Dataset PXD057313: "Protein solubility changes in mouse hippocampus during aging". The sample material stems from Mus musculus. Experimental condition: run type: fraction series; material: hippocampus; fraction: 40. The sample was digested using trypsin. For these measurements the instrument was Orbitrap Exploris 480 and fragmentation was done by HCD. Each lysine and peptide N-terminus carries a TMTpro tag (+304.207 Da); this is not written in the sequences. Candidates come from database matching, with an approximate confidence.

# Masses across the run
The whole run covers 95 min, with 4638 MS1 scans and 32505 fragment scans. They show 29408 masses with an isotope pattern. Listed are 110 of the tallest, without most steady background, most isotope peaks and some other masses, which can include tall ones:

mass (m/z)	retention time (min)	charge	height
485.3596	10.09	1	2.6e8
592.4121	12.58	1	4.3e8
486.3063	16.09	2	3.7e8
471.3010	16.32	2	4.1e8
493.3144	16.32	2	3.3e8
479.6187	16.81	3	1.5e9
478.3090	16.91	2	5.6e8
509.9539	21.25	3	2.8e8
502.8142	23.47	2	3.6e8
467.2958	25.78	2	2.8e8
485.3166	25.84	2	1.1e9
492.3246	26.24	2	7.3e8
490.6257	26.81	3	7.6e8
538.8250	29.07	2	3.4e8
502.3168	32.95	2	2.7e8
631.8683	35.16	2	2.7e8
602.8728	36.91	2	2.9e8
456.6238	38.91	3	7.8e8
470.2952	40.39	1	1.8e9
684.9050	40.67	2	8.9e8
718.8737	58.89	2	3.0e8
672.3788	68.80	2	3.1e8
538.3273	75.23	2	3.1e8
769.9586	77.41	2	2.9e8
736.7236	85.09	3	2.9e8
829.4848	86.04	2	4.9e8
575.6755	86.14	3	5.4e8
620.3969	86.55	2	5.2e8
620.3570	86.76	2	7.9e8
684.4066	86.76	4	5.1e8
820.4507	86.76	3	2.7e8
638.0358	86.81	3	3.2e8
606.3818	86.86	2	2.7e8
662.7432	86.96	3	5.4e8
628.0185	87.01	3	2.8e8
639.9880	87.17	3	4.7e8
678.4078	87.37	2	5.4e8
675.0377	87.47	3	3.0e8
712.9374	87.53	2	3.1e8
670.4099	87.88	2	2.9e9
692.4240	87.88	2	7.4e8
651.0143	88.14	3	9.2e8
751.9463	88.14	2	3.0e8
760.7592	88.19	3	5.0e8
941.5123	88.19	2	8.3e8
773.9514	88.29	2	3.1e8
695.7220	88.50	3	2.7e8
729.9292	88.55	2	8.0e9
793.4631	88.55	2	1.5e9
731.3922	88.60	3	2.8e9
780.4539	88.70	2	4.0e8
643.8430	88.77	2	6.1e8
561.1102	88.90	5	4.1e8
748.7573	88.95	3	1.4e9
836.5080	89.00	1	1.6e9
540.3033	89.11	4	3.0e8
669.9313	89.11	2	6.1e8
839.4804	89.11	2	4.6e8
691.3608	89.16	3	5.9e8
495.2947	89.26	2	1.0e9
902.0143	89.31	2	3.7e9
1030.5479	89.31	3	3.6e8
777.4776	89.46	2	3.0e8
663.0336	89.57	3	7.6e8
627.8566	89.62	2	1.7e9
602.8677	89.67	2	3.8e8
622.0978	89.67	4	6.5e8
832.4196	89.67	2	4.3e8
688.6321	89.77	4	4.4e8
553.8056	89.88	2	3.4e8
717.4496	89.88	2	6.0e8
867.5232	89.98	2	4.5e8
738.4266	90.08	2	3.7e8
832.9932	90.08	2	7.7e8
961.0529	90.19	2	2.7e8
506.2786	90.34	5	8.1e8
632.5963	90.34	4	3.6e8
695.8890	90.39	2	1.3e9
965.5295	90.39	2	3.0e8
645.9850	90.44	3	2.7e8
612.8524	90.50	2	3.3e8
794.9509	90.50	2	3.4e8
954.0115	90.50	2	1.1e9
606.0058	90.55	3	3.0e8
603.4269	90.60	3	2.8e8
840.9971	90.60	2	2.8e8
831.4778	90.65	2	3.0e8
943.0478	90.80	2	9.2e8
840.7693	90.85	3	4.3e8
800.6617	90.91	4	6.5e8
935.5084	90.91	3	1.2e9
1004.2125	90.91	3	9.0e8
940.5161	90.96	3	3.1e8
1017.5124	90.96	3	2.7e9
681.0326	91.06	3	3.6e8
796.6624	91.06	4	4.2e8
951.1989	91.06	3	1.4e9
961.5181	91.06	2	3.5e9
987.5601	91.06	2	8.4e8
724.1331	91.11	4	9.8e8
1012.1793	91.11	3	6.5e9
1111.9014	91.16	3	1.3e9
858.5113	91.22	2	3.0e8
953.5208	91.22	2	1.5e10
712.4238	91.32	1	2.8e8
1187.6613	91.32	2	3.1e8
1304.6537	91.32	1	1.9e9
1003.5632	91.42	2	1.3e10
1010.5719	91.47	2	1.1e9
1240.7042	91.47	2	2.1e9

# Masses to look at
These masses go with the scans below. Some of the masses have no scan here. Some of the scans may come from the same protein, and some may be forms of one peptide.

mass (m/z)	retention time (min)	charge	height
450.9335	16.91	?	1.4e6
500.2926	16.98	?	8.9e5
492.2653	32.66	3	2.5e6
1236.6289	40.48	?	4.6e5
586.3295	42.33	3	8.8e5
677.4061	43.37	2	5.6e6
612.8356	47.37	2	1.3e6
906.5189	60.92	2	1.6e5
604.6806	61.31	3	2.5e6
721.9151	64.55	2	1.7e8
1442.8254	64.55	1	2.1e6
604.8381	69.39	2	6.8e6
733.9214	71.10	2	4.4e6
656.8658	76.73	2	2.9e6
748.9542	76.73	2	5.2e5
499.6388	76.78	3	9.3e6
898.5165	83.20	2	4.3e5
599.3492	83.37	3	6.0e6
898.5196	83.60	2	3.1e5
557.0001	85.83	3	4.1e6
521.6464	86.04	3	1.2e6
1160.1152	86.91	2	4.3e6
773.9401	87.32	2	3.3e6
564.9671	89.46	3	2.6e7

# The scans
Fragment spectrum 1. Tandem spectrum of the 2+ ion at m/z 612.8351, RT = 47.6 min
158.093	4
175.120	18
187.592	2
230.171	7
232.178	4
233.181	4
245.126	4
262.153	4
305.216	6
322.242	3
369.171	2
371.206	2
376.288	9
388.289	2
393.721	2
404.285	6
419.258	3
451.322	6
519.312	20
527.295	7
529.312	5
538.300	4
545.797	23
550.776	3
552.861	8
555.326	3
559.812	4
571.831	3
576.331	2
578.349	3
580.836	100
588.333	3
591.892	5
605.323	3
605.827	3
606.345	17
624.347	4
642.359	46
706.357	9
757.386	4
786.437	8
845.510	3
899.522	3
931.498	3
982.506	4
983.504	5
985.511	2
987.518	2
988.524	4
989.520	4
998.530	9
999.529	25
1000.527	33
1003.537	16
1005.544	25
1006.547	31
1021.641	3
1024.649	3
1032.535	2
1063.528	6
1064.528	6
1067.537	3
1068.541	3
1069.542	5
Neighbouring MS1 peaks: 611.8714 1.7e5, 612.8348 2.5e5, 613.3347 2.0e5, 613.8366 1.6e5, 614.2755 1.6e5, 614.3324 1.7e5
Ion assignments:
y1 +R 175.120
y2 +S 262.153
y6 706.357
b1 +V 404.285
b2 +D 519.312
b3 +S 606.345
y1-NH3 158.093
y2-NH3 245.126
y5-CH4SO 555.326
y6-CH4SO 642.359
y7-CH4SO 757.386
b3-H2O 588.333
b5-CH4SO 786.437
b6-CH4SO 899.522
b7-H2O 1032.535
a1 376.288
a3 578.349
p-CH4SO 2+ 580.836
cleaved tag 305.216
Leading candidate: VDSPM(+15.99)LSR
Assignment confidence: secure
From: Serine/threonine-protein kinase BRSK1 (Brsk1, Q5RJI5)

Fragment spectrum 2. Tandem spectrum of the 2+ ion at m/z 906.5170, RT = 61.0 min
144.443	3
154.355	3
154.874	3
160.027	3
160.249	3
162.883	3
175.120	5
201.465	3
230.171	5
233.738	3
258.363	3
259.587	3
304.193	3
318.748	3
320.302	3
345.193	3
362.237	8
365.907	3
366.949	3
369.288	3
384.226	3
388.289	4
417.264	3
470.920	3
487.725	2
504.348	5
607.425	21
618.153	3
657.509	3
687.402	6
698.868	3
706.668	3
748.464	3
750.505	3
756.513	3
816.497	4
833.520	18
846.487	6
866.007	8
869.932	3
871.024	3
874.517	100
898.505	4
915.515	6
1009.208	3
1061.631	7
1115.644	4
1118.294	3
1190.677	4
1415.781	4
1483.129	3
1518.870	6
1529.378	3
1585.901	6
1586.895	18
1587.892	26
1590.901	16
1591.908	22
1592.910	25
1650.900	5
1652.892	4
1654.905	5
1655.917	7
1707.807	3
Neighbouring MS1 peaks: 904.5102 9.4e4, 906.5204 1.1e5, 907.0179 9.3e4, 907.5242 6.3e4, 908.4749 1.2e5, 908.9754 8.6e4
Ion assignments:
y1 +R 175.120
y2 +K 607.425
y4 +PE 833.520
y6 +VE 1061.631
y7 +E 1190.677
b1 +G 362.237
y4-NH3 816.497
b4-CH4SO 687.402
b6-CH4SO 915.515
p-CH4SO 2+ 874.517
Leading candidate: GM(+15.99)IEVEPEKR
Assignment confidence: probable
From: Serine/threonine-protein kinase BRSK1 (Brsk1, Q5RJI5)

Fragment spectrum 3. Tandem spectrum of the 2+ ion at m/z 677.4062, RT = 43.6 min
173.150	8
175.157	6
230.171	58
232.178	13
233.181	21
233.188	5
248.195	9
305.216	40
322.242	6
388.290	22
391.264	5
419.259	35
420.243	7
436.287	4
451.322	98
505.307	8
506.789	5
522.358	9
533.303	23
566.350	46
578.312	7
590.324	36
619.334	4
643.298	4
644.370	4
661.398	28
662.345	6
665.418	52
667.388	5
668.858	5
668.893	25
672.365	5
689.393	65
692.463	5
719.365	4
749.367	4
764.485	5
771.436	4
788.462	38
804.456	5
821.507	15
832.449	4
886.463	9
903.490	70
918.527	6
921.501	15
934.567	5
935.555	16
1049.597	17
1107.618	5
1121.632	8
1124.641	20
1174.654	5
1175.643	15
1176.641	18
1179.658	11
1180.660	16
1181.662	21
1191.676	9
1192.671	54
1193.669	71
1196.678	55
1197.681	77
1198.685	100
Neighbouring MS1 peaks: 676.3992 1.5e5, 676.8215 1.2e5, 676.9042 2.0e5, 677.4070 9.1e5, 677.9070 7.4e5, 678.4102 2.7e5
Ion assignments:
y1 +K 451.322
y2 +D 566.350
y3 +V 665.418
y4 +V 764.485
y5 +G 821.507
y6 +N 935.555
b1 +N 419.259
b2 +N 533.303
b3 +G 590.324
b4 +V 689.393
b5 +V 788.462
b6 +D 903.490
y6-NH3 918.527
b4-NH3 672.365
b5-NH3 771.436
b6-NH3 886.463
a1 391.264
a2 505.307
a4 661.398
p-NH3 2+ 668.893
cleaved tag 305.216
Leading candidate: NNGVVDK
Assignment confidence: secure
From: Bifunctional purine biosynthesis protein ATIC (Atic, Q9CWJ9)
Likely interfering peptide: DQNGLAK (2+), giving y2 522.358, b3 662.345, y4 692.463, b4 719.365, b5 832.449, y6 934.567

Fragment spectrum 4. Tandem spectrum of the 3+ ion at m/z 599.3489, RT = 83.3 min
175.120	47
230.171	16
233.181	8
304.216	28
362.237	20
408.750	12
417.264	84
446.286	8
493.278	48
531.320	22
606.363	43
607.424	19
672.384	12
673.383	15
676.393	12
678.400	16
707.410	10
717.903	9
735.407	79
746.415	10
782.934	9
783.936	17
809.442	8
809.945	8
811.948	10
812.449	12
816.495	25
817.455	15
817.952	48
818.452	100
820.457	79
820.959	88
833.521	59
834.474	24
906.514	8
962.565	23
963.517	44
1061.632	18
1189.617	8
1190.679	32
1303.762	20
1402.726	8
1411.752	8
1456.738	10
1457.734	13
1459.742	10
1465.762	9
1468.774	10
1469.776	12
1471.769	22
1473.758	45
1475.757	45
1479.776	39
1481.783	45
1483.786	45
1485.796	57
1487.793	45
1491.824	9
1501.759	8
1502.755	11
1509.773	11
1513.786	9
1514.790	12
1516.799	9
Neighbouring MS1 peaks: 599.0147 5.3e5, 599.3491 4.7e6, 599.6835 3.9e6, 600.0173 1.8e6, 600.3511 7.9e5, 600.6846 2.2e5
Against scan 2, the neutral mass is about 15.99 Da lighter. Recurring here: that scan's b1, y1, y2, y4, y6 and y7.
Ion assignments:
y1 +R 175.120
y2 +K 607.424
y2 2+ 304.216
y4 +PE 833.521
y4 2+ 417.264
y5 +E 962.565
y6 +V 1061.632
y6 2+ 531.320
y7 +E 1190.679
y8 +I 1303.762
y9 2+ +M 717.903
b1 +G 362.237
b2 +M 493.278
b3 +I 606.363
b4 +E 735.407
b5 +V 834.474
b6 +E 963.517
b8 +PE 1189.617
y4-NH3 816.495
y4-NH3 2+ 408.750
a4 707.410
Leading candidate: GMIEVEPEKR
Assignment confidence: secure
From: Serine/threonine-protein kinase BRSK1 (Brsk1, Q5RJI5)

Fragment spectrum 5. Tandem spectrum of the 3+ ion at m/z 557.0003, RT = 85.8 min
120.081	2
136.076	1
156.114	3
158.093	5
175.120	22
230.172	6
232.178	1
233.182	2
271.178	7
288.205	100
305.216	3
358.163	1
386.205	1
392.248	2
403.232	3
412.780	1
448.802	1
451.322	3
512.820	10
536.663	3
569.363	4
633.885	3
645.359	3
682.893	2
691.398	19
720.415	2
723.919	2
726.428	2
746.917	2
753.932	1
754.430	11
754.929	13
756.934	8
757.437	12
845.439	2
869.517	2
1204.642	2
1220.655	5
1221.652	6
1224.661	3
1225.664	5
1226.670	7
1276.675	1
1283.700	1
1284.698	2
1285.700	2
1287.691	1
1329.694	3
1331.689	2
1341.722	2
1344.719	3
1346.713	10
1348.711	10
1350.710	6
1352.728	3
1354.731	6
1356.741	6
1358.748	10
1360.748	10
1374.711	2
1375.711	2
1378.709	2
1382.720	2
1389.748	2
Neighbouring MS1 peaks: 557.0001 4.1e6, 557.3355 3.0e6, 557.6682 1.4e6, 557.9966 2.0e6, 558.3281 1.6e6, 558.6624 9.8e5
Ion assignments:
y1 +R 175.120
y2 +L 288.205
y3 +D 403.232
y5 +LE 645.359
y7 +AE 845.439
b1 +S 392.248
b2 2+ +K 412.780
b4 2+ +AE 512.820
b5 2+ +L 569.363
b6 2+ +E 633.885
b7 2+ +D 691.398
y1-NH3 158.093
y2-NH3 271.178
y3-NH3 386.205
int. LED 358.163
cleaved tag 305.216
Leading candidate: SKAELEDLR
Assignment confidence: secure
From: E3 ubiquitin-protein ligase BRE1A (Rnf20, Q5DTM8)

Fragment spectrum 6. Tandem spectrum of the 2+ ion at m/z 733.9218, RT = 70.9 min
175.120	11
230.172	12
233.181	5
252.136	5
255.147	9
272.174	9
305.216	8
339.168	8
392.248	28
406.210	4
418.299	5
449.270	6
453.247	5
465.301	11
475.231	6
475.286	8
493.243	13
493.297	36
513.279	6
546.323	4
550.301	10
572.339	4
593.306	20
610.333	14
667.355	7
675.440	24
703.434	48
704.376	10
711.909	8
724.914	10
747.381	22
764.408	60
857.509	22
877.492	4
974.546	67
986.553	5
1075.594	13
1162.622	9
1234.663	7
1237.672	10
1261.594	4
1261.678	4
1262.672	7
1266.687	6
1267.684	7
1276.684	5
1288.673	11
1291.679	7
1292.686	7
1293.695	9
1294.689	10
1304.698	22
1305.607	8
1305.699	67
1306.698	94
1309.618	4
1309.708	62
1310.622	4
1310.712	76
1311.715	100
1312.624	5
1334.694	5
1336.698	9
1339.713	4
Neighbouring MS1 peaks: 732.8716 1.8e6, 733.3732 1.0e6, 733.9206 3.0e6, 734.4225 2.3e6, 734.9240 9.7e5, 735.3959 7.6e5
Ion assignments:
y1 +R 175.120
y2 +P 272.174
y5 +PGS 513.279
y6 +P 610.333
y7 +G 667.355
y8 +P 764.408
y9 +L 877.492
y10 +P 974.546
y11 +T 1075.594
b1 +S 392.248
b2 +T 493.297
b4 +PL 703.434
b6 +PG 857.509
y2-NH3 255.147
y6-NH3 593.306
y8-NH3 747.381
b2-H2O 475.286
b3-H2O 572.339
a2 465.301
a4 675.440
p-H2O 2+ 724.914
int. PGP 252.136
int. PPGS 339.168
int. PGPPG 406.210
int. PGPPGS 493.243
cleaved tag 305.216
Leading candidate: STPLPGPPGSPR
Assignment confidence: secure
From: Serine/threonine-protein kinase BRSK1 (Brsk1, Q5RJI5)

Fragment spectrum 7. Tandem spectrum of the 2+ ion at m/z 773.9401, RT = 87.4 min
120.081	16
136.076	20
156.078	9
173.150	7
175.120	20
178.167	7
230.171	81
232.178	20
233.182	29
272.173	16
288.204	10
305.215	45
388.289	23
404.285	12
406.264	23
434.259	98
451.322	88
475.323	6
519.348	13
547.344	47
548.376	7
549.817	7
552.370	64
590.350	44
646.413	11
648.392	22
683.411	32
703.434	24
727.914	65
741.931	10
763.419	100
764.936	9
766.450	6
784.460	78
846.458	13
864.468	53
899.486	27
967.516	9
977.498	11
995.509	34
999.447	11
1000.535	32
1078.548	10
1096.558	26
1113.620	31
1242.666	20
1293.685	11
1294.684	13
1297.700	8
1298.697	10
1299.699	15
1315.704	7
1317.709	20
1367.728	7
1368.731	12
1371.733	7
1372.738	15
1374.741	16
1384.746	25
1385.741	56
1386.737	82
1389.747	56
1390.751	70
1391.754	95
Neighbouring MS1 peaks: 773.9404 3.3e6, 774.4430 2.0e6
Ion assignments:
y1 +K 451.322
y2 +T 552.370
y3 +M 683.411
y4 +T 784.460
y5 +D 899.486
y6 +T 1000.535
y7 +L 1113.620
b1 +E 434.259
b2 +L 547.344
b3 +T 648.392
b4 +D 763.419
b5 +T 864.468
b6 +M 995.509
b7 +T 1096.558
y4-H2O 766.450
b5-H2O 846.458
b6-H2O 977.498
b7-H2O 1078.548
a1 406.264
a2 519.348
a6 967.516
p-H2O 2+ 764.936
cleaved tag 305.215
Leading candidate: ELTDTMTK
Assignment confidence: secure
From: Rho guanine nucleotide exchange factor 26 (Arhgef26, D3YYY8)

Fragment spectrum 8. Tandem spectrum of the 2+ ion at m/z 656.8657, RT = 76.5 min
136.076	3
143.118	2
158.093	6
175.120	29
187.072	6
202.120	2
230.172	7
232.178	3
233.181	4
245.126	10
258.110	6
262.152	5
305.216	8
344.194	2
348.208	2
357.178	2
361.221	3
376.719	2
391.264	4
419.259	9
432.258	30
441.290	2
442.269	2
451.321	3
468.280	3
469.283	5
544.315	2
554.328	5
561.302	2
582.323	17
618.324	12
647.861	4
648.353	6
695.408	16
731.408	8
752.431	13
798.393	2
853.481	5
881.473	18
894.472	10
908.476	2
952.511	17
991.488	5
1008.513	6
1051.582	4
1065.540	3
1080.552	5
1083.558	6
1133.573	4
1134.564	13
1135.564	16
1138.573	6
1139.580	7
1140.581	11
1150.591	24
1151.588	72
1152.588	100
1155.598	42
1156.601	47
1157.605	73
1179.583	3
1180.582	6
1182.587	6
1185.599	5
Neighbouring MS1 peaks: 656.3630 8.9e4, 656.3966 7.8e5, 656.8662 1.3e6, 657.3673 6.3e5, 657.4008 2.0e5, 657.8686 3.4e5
Ion assignments:
y1 +R 175.120
y2 +S 262.152
y3 +V 361.221
y4 +A 432.258
y5 +E 561.302
y6 +G 618.324
y7 +L 731.408
y8 +Y 894.472
b1 +N 419.259
b2 +Y 582.323
b3 +L 695.408
b4 +G 752.431
b5 +E 881.473
b6 +A 952.511
b7 +V 1051.582
y1-NH3 158.093
y2-NH3 245.126
y3-NH3 344.194
a1 391.264
a2 554.328
a5 853.481
p-H2O 2+ 647.861
p-NH3 2+ 648.353
int. GEA 258.110
int. GEAV 357.178
imm Y 136.076
cleaved tag 305.216
Leading candidate: NYLGEAVSR
Assignment confidence: secure
From: Roundabout homolog 2 (Robo2, Q7TPD3)

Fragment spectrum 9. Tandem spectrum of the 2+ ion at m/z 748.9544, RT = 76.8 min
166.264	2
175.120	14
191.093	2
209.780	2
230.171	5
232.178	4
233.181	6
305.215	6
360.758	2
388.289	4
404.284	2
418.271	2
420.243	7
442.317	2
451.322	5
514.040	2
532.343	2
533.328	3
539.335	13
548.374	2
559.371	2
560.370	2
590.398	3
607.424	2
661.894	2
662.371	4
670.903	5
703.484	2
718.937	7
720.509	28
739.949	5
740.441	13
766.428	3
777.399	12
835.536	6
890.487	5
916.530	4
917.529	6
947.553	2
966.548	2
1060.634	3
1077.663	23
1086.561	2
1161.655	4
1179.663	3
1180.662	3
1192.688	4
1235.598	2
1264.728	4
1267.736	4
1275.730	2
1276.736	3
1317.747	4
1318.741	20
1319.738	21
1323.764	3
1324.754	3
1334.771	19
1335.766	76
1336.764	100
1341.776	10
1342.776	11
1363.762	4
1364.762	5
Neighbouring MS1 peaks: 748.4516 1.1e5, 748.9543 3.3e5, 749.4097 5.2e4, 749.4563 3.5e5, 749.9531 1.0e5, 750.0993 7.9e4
Ion assignments:
y1 +R 175.120
y2 +K 607.424
y3 +I 720.509
y4 +D 835.536
y4 2+ 418.271
y6 +LE 1077.663
y6 2+ 539.335
b1 +D 420.243
b2 +L 533.328
b3 +E 662.371
b4 +D 777.399
b5 +I 890.487
b6 2+ +K 661.894
y2-NH3 590.398
y3-NH3 703.484
y5-NH3 947.553
y6-NH3 1060.634
p-H2O 2+ 739.949
p-NH3 2+ 740.441
cleaved tag 305.215
Leading candidate: DLEDIKR
Assignment confidence: probable
From: Gap junction beta-6 protein (Gjb6, P70689)

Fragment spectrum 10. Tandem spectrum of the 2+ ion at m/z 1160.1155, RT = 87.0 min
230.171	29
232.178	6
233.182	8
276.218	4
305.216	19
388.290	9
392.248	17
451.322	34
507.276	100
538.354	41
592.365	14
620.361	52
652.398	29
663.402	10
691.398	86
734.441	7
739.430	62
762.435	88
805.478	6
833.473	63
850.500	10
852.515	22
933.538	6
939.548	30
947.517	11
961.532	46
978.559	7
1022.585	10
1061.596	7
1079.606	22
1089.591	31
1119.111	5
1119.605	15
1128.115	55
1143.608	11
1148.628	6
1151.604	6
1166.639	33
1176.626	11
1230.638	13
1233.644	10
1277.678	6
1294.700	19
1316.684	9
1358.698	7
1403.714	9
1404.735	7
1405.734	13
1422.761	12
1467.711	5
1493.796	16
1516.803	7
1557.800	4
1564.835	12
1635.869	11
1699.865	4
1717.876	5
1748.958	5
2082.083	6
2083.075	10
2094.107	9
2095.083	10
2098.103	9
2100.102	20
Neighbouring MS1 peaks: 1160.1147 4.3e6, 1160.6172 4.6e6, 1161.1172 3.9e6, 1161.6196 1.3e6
Ion assignments:
y1 +K 451.322
y2 +S 538.354
y3 +N 652.398
y4 +S 739.430
y5 +L 852.515
y6 +S 939.548
y8 +GM(+15.99) 1143.608
y9 +S 1230.638
y10 +Q 1358.698
y12 +AQ 1557.800
y14 +AA 1699.865
b1 +S 392.248
b2 +D 507.276
b3 +I 620.361
b4 +A 691.398
b5 +A 762.435
b6 +A 833.473
b7 +Q 961.532
b8 +Q 1089.591
b9 +S 1176.626
b10 +G 1233.644
b12 +M(+15.99)S 1467.711
y7-CH4SO 1022.585
y8-CH4SO 1079.606
y9-CH4SO 1166.639
y10-CH4SO 1294.700
y11-CH4SO 1422.761
y12-CH4SO 1493.796
y13-CH4SO 1564.835
y14-CH4SO 1635.869
y15-CH4SO 1748.958
b11-CH4SO 1316.684
b12-CH4SO 1403.714
b13-CH4SO 1516.803
b15-CH4SO 1717.876
a3 592.365
a4 663.402
a5 734.441
a6 805.478
a7 933.538
a8 1061.596
a9 1148.628
p-CH4SO 2+ 1128.115
p-NH3 2+ 1151.604
cleaved tag 305.216
Leading candidate: SDIAAAQQSGM(+15.99)SLSNSK
Assignment confidence: secure
From: Septin 8 (Septin8, B1AQZ0)

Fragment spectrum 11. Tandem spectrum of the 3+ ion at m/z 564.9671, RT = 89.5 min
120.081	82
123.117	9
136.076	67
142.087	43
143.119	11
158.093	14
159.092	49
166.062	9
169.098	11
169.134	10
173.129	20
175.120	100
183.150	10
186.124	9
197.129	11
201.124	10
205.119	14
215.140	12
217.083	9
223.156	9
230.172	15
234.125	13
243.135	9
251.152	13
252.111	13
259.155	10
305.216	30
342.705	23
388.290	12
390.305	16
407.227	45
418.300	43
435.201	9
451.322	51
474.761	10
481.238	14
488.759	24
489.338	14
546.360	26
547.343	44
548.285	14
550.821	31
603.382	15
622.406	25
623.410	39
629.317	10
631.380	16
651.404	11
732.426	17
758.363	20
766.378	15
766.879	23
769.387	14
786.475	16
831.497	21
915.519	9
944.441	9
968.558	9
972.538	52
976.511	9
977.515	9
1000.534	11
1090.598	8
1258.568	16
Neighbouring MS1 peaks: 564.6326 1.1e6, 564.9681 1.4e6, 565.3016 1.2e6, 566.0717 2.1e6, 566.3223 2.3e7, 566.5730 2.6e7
Ion assignments:
y1 +R 175.120
y3 2+ +WR 259.155
y6 2+ +WEE 481.238
b1 +I 418.300
b2 +A 489.338
b3 +N 603.382
b4 +E 732.426
y1-NH3 158.093
y4-NH3 629.317
y5-NH3 758.363
y6-NH3 944.441
y9-NH3 1258.568
a1 390.305
imm W 159.092
cleaved tag 305.216
Leading candidate: IANEWEEWRR
Assignment confidence: secure
From: Ecotropic viral integration site 5 like (Evi5l, H3BKQ3)

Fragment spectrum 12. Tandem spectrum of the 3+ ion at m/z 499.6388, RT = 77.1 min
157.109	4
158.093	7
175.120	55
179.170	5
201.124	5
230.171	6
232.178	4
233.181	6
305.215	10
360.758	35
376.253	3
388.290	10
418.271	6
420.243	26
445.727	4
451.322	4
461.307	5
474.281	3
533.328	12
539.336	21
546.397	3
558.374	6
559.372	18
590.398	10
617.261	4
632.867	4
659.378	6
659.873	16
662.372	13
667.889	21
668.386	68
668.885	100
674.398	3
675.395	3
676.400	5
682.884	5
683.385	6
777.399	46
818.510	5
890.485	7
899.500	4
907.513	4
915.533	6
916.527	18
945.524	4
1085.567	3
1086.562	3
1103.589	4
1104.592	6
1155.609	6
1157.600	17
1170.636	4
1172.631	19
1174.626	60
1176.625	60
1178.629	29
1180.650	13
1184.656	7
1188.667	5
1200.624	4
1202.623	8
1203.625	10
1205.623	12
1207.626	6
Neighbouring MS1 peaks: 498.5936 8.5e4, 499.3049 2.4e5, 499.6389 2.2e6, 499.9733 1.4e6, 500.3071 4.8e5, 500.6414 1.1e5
The same neutral mass as scan 9, in a different charge state and at about the same time. The peaks in common include scan 9's b1, b2, b3, b4, b5, y1, y4 2+ and y6 2+.
Ion assignments:
y1 +R 175.120
y3 2+ +IK 360.758
y4 2+ +D 418.271
y6 2+ +LE 539.336
b1 +D 420.243
b2 +L 533.328
b3 +E 662.372
b4 +D 777.399
b5 +I 890.485
y1-H2O 157.109
y1-NH3 158.093
y2-NH3 590.398
y4-NH3 818.510
y5-NH3 2+ 474.281
cleaved tag 305.215
Leading candidate: DLEDIKR
Assignment confidence: secure
From: Gap junction beta-6 protein (Gjb6, P70689)

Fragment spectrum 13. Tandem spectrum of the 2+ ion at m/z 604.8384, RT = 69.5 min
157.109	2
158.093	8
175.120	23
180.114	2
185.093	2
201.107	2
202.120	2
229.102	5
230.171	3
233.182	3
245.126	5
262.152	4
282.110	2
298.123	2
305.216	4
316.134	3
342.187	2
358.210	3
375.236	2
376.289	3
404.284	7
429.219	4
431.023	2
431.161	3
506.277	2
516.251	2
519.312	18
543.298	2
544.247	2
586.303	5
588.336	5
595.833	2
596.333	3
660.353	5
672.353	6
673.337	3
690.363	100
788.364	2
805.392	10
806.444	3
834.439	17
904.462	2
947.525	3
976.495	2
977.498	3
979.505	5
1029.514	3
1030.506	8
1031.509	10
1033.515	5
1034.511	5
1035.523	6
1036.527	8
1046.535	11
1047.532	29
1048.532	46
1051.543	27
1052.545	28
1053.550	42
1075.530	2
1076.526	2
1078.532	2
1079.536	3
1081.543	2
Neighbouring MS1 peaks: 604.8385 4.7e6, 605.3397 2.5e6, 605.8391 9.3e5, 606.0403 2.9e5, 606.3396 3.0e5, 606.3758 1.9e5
Against scan 1, the neutral mass is about 15.99 Da lighter. Recurring here: that scan's b1, b2, y1 and y2. Shifted by that mass: that scan's y6 to 690.363.
Ion assignments:
y1 +R 175.120
y2 +S 262.152
y3 +L 375.236
y4 +M 506.277
y6 +SP 690.363
y7 +D 805.392
b1 +V 404.284
b2 +D 519.312
b5 +SPM 834.439
b6 +L 947.525
y1-H2O 157.109
y1-NH3 158.093
y2-NH3 245.126
y3-NH3 358.210
y5-NH3 586.303
y6-H2O 672.353
y6-NH3 673.337
y7-NH3 788.364
b3-H2O 588.336
a1 376.289
a5 806.444
p-H2O 2+ 595.833
int. SP 185.093
int. PM-CO 201.107
int. PM 229.102
int. SPM-H2O 298.123
int. SPM 316.134
int. PML 342.187
int. SPML 429.219
int. DSPM 431.161
cleaved tag 305.216
Leading candidate: VDSPMLSR
Assignment confidence: secure
From: Serine/threonine-protein kinase BRSK1 (Brsk1, Q5RJI5)

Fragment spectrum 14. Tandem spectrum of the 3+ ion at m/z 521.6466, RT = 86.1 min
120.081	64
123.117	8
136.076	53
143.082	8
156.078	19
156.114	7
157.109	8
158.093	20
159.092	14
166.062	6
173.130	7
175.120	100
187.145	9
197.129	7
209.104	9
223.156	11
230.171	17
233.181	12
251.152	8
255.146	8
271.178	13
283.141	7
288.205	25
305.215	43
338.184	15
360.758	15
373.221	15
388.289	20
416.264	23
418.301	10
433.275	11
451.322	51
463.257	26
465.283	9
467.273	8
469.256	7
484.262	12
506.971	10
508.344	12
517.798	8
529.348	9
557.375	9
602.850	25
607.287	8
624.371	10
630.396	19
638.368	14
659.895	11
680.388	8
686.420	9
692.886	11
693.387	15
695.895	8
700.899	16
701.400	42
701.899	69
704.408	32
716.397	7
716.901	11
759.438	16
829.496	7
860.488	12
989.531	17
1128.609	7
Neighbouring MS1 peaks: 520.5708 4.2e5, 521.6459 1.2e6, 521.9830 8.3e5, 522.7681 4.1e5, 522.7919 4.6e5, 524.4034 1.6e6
Ion assignments:
y1 +R 175.120
y2 +L 288.205
y4 +GA 416.264
y5 +L 529.348
y6 +T 630.396
y7 +E 759.438
y8 +T 860.488
y9 +E 989.531
b1 +L 418.301
b5 2+ 467.273
b6 2+ +T 517.798
b8 2+ +LG 602.850
b9 2+ +A 638.368
y1-H2O 157.109
y1-NH3 158.093
y2-NH3 271.178
y10-NH3 1128.609
b2-NH3 557.375
b3-NH3 686.420
cleaved tag 305.215
Leading candidate: LRETETLGALR
Assignment confidence: secure
From: Ecotropic viral integration site 5 like (Evi5l, H3BKQ3)

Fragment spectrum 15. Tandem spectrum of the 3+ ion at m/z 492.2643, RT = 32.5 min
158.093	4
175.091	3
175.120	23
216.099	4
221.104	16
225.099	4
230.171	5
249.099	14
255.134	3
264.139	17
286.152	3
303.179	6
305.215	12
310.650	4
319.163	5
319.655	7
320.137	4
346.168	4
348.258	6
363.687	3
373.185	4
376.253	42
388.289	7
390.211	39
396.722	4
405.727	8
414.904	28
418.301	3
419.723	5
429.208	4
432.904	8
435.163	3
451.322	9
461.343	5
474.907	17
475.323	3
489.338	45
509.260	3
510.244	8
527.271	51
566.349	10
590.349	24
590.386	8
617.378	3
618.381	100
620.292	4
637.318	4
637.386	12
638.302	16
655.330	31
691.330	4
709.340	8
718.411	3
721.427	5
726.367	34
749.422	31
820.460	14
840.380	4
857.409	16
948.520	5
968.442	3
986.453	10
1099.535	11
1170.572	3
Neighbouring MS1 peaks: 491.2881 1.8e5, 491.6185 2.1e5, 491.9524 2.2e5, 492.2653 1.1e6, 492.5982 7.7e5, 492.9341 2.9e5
Ion assignments:
y1 +R 175.120
y2 +Q 303.179
y3 +S 390.211
y4 +H 527.271
y4 2+ 264.139
y5 +Q 655.330
y6 +A 726.367
y6 2+ 363.687
y7 +M 857.409
y7 2+ 429.208
y8 +E 986.453
y9 +L 1099.535
b1 +A 376.253
b2 +L 489.338
b3 +E 618.381
b4 +M 749.422
b5 +A 820.460
b6 +Q 948.520
y1-NH3 158.093
y2-NH3 286.152
y3-NH3 373.185
y4-H2O 509.260
y4-NH3 510.244
y4-H2O 2+ 255.134
y5-H2O 637.318
y5-NH3 638.302
y5-H2O 2+ 319.163
y5-NH3 2+ 319.655
y6-NH3 709.340
y7-NH3 840.380
y8-H2O 968.442
a1 348.258
a2 461.343
a3 590.386
a4 721.427
int. SQ 216.099
int. HS 225.099
cleaved tag 305.215
Leading candidate: ALEMAQHSQR
Assignment confidence: secure
From: Serine/threonine-protein kinase BRSK1 (Brsk1, Q5RJI5)

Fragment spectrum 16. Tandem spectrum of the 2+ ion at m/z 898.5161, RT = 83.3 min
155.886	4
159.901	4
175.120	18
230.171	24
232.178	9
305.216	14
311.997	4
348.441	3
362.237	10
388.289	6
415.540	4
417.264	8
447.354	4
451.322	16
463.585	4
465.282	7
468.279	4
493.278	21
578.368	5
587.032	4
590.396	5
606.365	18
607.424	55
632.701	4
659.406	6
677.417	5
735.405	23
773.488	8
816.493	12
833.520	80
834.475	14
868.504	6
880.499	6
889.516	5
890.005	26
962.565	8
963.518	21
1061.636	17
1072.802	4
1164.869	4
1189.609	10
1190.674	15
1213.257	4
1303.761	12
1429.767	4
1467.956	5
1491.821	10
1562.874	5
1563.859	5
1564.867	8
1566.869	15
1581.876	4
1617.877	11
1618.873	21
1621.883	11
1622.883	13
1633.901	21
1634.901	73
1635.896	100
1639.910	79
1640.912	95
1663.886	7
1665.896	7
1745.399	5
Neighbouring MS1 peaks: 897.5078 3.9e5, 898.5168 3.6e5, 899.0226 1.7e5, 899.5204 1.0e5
The same neutral mass as scan 4, at another charge and at about the same time. The peaks in common include scan 4's b8, y1, y2, y4, y5, y6, y7 and y8.
Ion assignments:
y1 +R 175.120
y2 +K 607.424
y4 +PE 833.520
y5 +E 962.565
y6 +V 1061.636
y7 +E 1190.674
y8 +I 1303.761
b1 +G 362.237
b2 +M 493.278
b3 +I 606.365
b4 +E 735.405
b5 +V 834.475
b6 +E 963.518
b8 +PE 1189.609
y2-NH3 590.396
y4-NH3 816.493
a2 465.282
a3 578.368
p-H2O 2+ 889.516
p-NH3 2+ 890.005
int. PEK 659.406
cleaved tag 305.216
Leading candidate: GMIEVEPEKR
Assignment confidence: secure
From: Serine/threonine-protein kinase BRSK1 (Brsk1, Q5RJI5)

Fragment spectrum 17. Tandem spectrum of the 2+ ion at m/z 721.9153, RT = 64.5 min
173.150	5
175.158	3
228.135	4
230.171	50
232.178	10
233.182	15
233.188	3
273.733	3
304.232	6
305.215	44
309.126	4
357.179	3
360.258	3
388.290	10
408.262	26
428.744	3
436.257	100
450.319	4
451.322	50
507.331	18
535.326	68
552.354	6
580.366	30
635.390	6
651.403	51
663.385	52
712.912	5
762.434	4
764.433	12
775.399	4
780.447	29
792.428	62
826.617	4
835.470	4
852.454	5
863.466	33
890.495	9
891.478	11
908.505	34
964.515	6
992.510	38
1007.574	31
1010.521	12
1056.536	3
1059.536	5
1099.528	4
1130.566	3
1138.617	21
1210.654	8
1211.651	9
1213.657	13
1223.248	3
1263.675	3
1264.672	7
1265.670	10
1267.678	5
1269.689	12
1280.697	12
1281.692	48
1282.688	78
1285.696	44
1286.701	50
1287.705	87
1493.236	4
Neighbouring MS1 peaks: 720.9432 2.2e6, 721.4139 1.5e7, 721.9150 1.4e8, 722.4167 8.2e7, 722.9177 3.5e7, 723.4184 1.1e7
Ion assignments:
y1 +K 451.322
y2 +E 580.366
y3 +A 651.403
y4 +E 780.447
y5 +Q 908.505
y6 +V 1007.574
b1 +M 436.257
b2 +V 535.326
b3 +Q 663.385
b4 +E 792.428
b5 +A 863.466
b6 +E 992.510
y4-H2O 762.434
y5-H2O 890.495
y5-NH3 891.478
b4-NH3 775.399
a1 408.262
a2 507.331
a3 635.390
a4 764.433
a5 835.470
a6 964.515
p-H2O 2+ 712.912
int. VQ 228.135
int. VQE 357.179
cleaved tag 305.215
Leading candidate: MVQEAEK
Assignment confidence: secure
From: Heat shock cognate 71 kDa protein (Hspa8, P63017)

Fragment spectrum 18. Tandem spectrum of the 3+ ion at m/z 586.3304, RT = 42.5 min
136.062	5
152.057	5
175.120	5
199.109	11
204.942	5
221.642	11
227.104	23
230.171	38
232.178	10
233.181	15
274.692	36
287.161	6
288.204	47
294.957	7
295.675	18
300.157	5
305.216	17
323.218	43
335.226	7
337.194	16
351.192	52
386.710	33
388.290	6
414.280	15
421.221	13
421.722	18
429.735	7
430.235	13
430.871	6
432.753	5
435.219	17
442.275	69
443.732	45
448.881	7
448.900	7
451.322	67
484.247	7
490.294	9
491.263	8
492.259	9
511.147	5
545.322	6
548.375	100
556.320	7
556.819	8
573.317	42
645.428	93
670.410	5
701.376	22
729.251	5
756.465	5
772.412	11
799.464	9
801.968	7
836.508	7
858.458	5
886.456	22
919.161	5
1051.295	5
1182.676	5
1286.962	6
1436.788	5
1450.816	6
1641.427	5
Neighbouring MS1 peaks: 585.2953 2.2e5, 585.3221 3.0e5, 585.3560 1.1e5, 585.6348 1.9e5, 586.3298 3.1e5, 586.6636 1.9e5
Ion assignments:
y1 +K 451.322
y2 +P 548.375
y2 2+ 274.692
y3 +P 645.428
y3 2+ 323.218
b1 +H 442.275
b1 2+ 221.642
b2 +M 573.317
b2 2+ 287.161
b3 +Q 701.376
b3 2+ 351.192
b4 +A 772.412
b4 2+ 386.710
b5 +N 886.456
b5 2+ 443.732
b6 2+ +P 492.259
y4-H2O 756.465
b5-NH3 2+ 435.219
a1 414.280
a2 545.322
a5 858.458
int. PE-CO 199.109
int. PE 227.104
cleaved tag 305.216
Leading candidate: HMQANPEPPK
Assignment confidence: secure
From: Ras suppressor protein 1 (Rsu1, Q01730)

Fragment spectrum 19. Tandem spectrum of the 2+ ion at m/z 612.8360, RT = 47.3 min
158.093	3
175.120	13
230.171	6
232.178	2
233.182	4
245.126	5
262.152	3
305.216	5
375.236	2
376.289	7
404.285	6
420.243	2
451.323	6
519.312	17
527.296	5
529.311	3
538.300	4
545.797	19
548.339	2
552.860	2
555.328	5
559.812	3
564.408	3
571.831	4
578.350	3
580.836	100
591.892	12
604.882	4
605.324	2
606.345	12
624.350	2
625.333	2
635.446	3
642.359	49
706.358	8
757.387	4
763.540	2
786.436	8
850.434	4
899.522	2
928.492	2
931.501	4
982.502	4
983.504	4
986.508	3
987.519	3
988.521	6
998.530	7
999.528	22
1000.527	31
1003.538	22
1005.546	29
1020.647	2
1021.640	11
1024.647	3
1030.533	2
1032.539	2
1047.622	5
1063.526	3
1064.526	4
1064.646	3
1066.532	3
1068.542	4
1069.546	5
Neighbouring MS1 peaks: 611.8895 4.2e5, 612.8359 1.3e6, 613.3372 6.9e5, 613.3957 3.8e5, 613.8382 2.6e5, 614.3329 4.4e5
The same precursor as scan 1 and at about the same time. Recurring here: scan 1's b1, b2, b3, y1, y2 and y6.
Ion assignments:
y1 +R 175.120
y2 +S 262.152
y3 +L 375.236
y6 +SPM(+15.99) 706.358
b1 +V 404.285
b2 +D 519.312
b3 +S 606.345
b5 +PM(+15.99) 850.434
y1-NH3 158.093
y2-NH3 245.126
y5-CH4SO 555.328
y6-CH4SO 642.359
y7-CH4SO 757.387
b5-CH4SO 786.436
b6-CH4SO 899.522
b7-H2O 1032.539
a1 376.289
a3 578.350
p-CH4SO 2+ 580.836
cleaved tag 305.216
Leading candidate: VDSPM(+15.99)LSR
Assignment confidence: secure
From: Serine/threonine-protein kinase BRSK1 (Brsk1, Q5RJI5)

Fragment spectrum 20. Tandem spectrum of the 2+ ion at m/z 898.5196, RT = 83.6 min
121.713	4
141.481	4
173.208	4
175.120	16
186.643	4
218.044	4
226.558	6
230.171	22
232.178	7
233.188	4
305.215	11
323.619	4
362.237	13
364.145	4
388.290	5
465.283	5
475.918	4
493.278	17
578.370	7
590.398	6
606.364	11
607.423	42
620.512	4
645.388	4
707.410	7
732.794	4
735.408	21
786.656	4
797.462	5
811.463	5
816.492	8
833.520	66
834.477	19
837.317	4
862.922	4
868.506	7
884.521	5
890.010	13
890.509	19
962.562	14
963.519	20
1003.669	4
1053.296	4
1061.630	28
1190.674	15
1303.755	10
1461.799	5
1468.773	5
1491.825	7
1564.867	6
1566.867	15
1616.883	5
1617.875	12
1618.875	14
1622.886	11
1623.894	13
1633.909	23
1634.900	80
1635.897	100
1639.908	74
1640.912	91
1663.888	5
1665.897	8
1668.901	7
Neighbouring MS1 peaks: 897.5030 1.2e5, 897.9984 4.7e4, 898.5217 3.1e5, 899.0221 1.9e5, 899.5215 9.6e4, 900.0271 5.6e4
Same neutral mass as scan 4, at another charge and at about the same time. The peaks in common include scan 4's b6, y1, y2, y4, y5, y6, y7 and y8.
Ion assignments:
y1 +R 175.120
y2 +K 607.423
y4 +PE 833.520
y5 +E 962.562
y6 +V 1061.630
y7 +E 1190.674
y8 +I 1303.755
b1 +G 362.237
b2 +M 493.278
b3 +I 606.364
b4 +E 735.408
b5 +V 834.477
b6 +E 963.519
b9 2+ +PEK 811.463
y2-NH3 590.398
y4-NH3 816.492
a2 465.283
a3 578.370
a4 707.410
p-NH3 2+ 890.010
cleaved tag 305.215
p-NH3 2+ M+1 890.509
Leading candidate: GMIEVEPEKR
Assignment confidence: secure
From: Serine/threonine-protein kinase BRSK1 (Brsk1, Q5RJI5)

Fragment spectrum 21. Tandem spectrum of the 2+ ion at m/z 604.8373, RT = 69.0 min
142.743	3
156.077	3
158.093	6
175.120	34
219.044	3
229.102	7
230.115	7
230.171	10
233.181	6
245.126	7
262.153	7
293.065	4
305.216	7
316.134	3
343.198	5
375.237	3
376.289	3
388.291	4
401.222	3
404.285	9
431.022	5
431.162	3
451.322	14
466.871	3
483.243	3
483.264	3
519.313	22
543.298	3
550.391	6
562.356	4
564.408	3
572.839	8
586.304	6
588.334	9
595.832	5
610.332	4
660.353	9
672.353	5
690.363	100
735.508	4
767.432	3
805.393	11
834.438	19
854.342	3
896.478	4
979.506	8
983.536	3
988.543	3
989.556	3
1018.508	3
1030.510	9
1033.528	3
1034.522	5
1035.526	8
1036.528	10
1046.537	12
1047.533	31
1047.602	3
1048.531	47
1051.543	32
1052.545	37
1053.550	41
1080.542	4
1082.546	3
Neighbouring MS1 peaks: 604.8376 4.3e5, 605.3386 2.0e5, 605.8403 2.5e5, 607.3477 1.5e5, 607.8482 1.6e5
Same precursor as scan 13. Recurring here: scan 13's b1, b2, b5, y1, y2, y3, y6 and y7.
Ion assignments:
y1 +R 175.120
y2 +S 262.153
y3 +L 375.237
y6 +SPM 690.363
y7 +D 805.393
b1 +V 404.285
b2 +D 519.313
b5 +SPM 834.438
y1-NH3 158.093
y2-NH3 245.126
y5-NH3 586.304
y6-H2O 672.353
b3-H2O 588.334
a1 376.289
p-H2O 2+ 595.832
int. SPM 316.134
int. DSPM 431.162
cleaved tag 305.216
Leading candidate: VDSPMLSR
Assignment confidence: probable
From: Serine/threonine-protein kinase BRSK1 (Brsk1, Q5RJI5)

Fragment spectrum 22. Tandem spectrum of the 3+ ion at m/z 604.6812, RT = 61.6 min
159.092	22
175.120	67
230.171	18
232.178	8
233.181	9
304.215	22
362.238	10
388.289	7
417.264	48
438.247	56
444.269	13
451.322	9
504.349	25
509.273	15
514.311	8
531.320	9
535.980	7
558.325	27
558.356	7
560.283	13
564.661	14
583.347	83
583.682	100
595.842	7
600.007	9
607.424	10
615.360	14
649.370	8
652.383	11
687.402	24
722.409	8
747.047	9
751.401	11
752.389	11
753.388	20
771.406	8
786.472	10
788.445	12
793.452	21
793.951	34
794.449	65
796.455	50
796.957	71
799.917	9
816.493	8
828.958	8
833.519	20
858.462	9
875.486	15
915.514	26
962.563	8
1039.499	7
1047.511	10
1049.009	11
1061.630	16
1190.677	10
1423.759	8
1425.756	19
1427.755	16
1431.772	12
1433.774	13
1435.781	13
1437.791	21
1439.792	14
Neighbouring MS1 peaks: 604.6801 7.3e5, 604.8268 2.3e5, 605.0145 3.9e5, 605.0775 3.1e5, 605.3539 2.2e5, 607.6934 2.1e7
Same neutral mass as scan 2, in a different charge state. Recurring here: that scan's b1, y1, y2, y4, y6 and y7.
Ion assignments:
y1 +R 175.120
y2 +K 607.424
y2 2+ 304.215
y4 +PE 833.519
y4 2+ 417.264
y5 +E 962.563
y6 +V 1061.630
y6 2+ 531.320
y7 +E 1190.677
y7 2+ 595.842
y8 2+ +I 652.383
b1 +G 362.238
b2 +M(+15.99) 509.273
b4 +IE 751.401
y4-NH3 816.493
y9-NH3 1433.774
b3-CH4SO 558.356
b4-CH4SO 687.402
b5-CH4SO 786.472
b6-CH4SO 915.514
p-CH4SO 3+ 583.347
p-CH4SO 3+ M+1 583.682
Leading candidate: GM(+15.99)IEVEPEKR
Assignment confidence: secure
From: Serine/threonine-protein kinase BRSK1 (Brsk1, Q5RJI5)

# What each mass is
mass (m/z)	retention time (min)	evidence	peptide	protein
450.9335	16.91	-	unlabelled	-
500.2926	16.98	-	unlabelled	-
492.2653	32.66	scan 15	ALEMAQHSQR	Brsk1
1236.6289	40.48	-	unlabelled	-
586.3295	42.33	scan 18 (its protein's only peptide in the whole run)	HMQANPEPPK	Rsu1 (rests on one peptide)
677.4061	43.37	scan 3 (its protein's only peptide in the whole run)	NNGVVDK	Atic (rests on one peptide)
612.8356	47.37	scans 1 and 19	VDSPM(+15.99)LSR	Brsk1
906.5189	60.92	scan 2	GM(+15.99)IEVEPEKR	Brsk1
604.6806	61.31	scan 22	GM(+15.99)IEVEPEKR	Brsk1
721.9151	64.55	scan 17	MVQEAEK	Hspa8
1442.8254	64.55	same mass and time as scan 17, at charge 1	MVQEAEK	Hspa8
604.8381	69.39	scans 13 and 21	VDSPMLSR	Brsk1
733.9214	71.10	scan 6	STPLPGPPGSPR	Brsk1
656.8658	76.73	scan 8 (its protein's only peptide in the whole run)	NYLGEAVSR	Robo2 (rests on one peptide)
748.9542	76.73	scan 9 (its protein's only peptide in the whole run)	DLEDIKR	Gjb6 (rests on one peptide)
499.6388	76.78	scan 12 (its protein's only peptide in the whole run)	DLEDIKR	Gjb6 (rests on one peptide)
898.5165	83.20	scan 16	GMIEVEPEKR	Brsk1
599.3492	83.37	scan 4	GMIEVEPEKR	Brsk1
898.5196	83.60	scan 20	GMIEVEPEKR	Brsk1
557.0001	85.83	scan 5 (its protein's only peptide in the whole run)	SKAELEDLR	Rnf20 (rests on one peptide)
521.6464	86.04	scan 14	LRETETLGALR	Evi5l
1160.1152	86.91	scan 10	SDIAAAQQSGM(+15.99)SLSNSK	Septin8
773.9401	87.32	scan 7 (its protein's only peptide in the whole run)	ELTDTMTK	Arhgef26 (rests on one peptide)
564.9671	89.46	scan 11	IANEWEEWRR	Evi5l

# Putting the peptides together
- Scans 1, 2, 4, 6, 13, 15, 16, 19, 20, 21 and 22: 4 peptides of Serine/threonine-protein kinase BRSK1 (Brsk1, Q5RJI5). These scans cover residues 264-273, 382-389, 420-429 and 499-510 of its 778 residues.
- Scans 11 and 14: 2 peptides of Ecotropic viral integration site 5 like (Evi5l, H3BKQ3). These scans cover residues 93-102 and 480-490 of its 808 residues.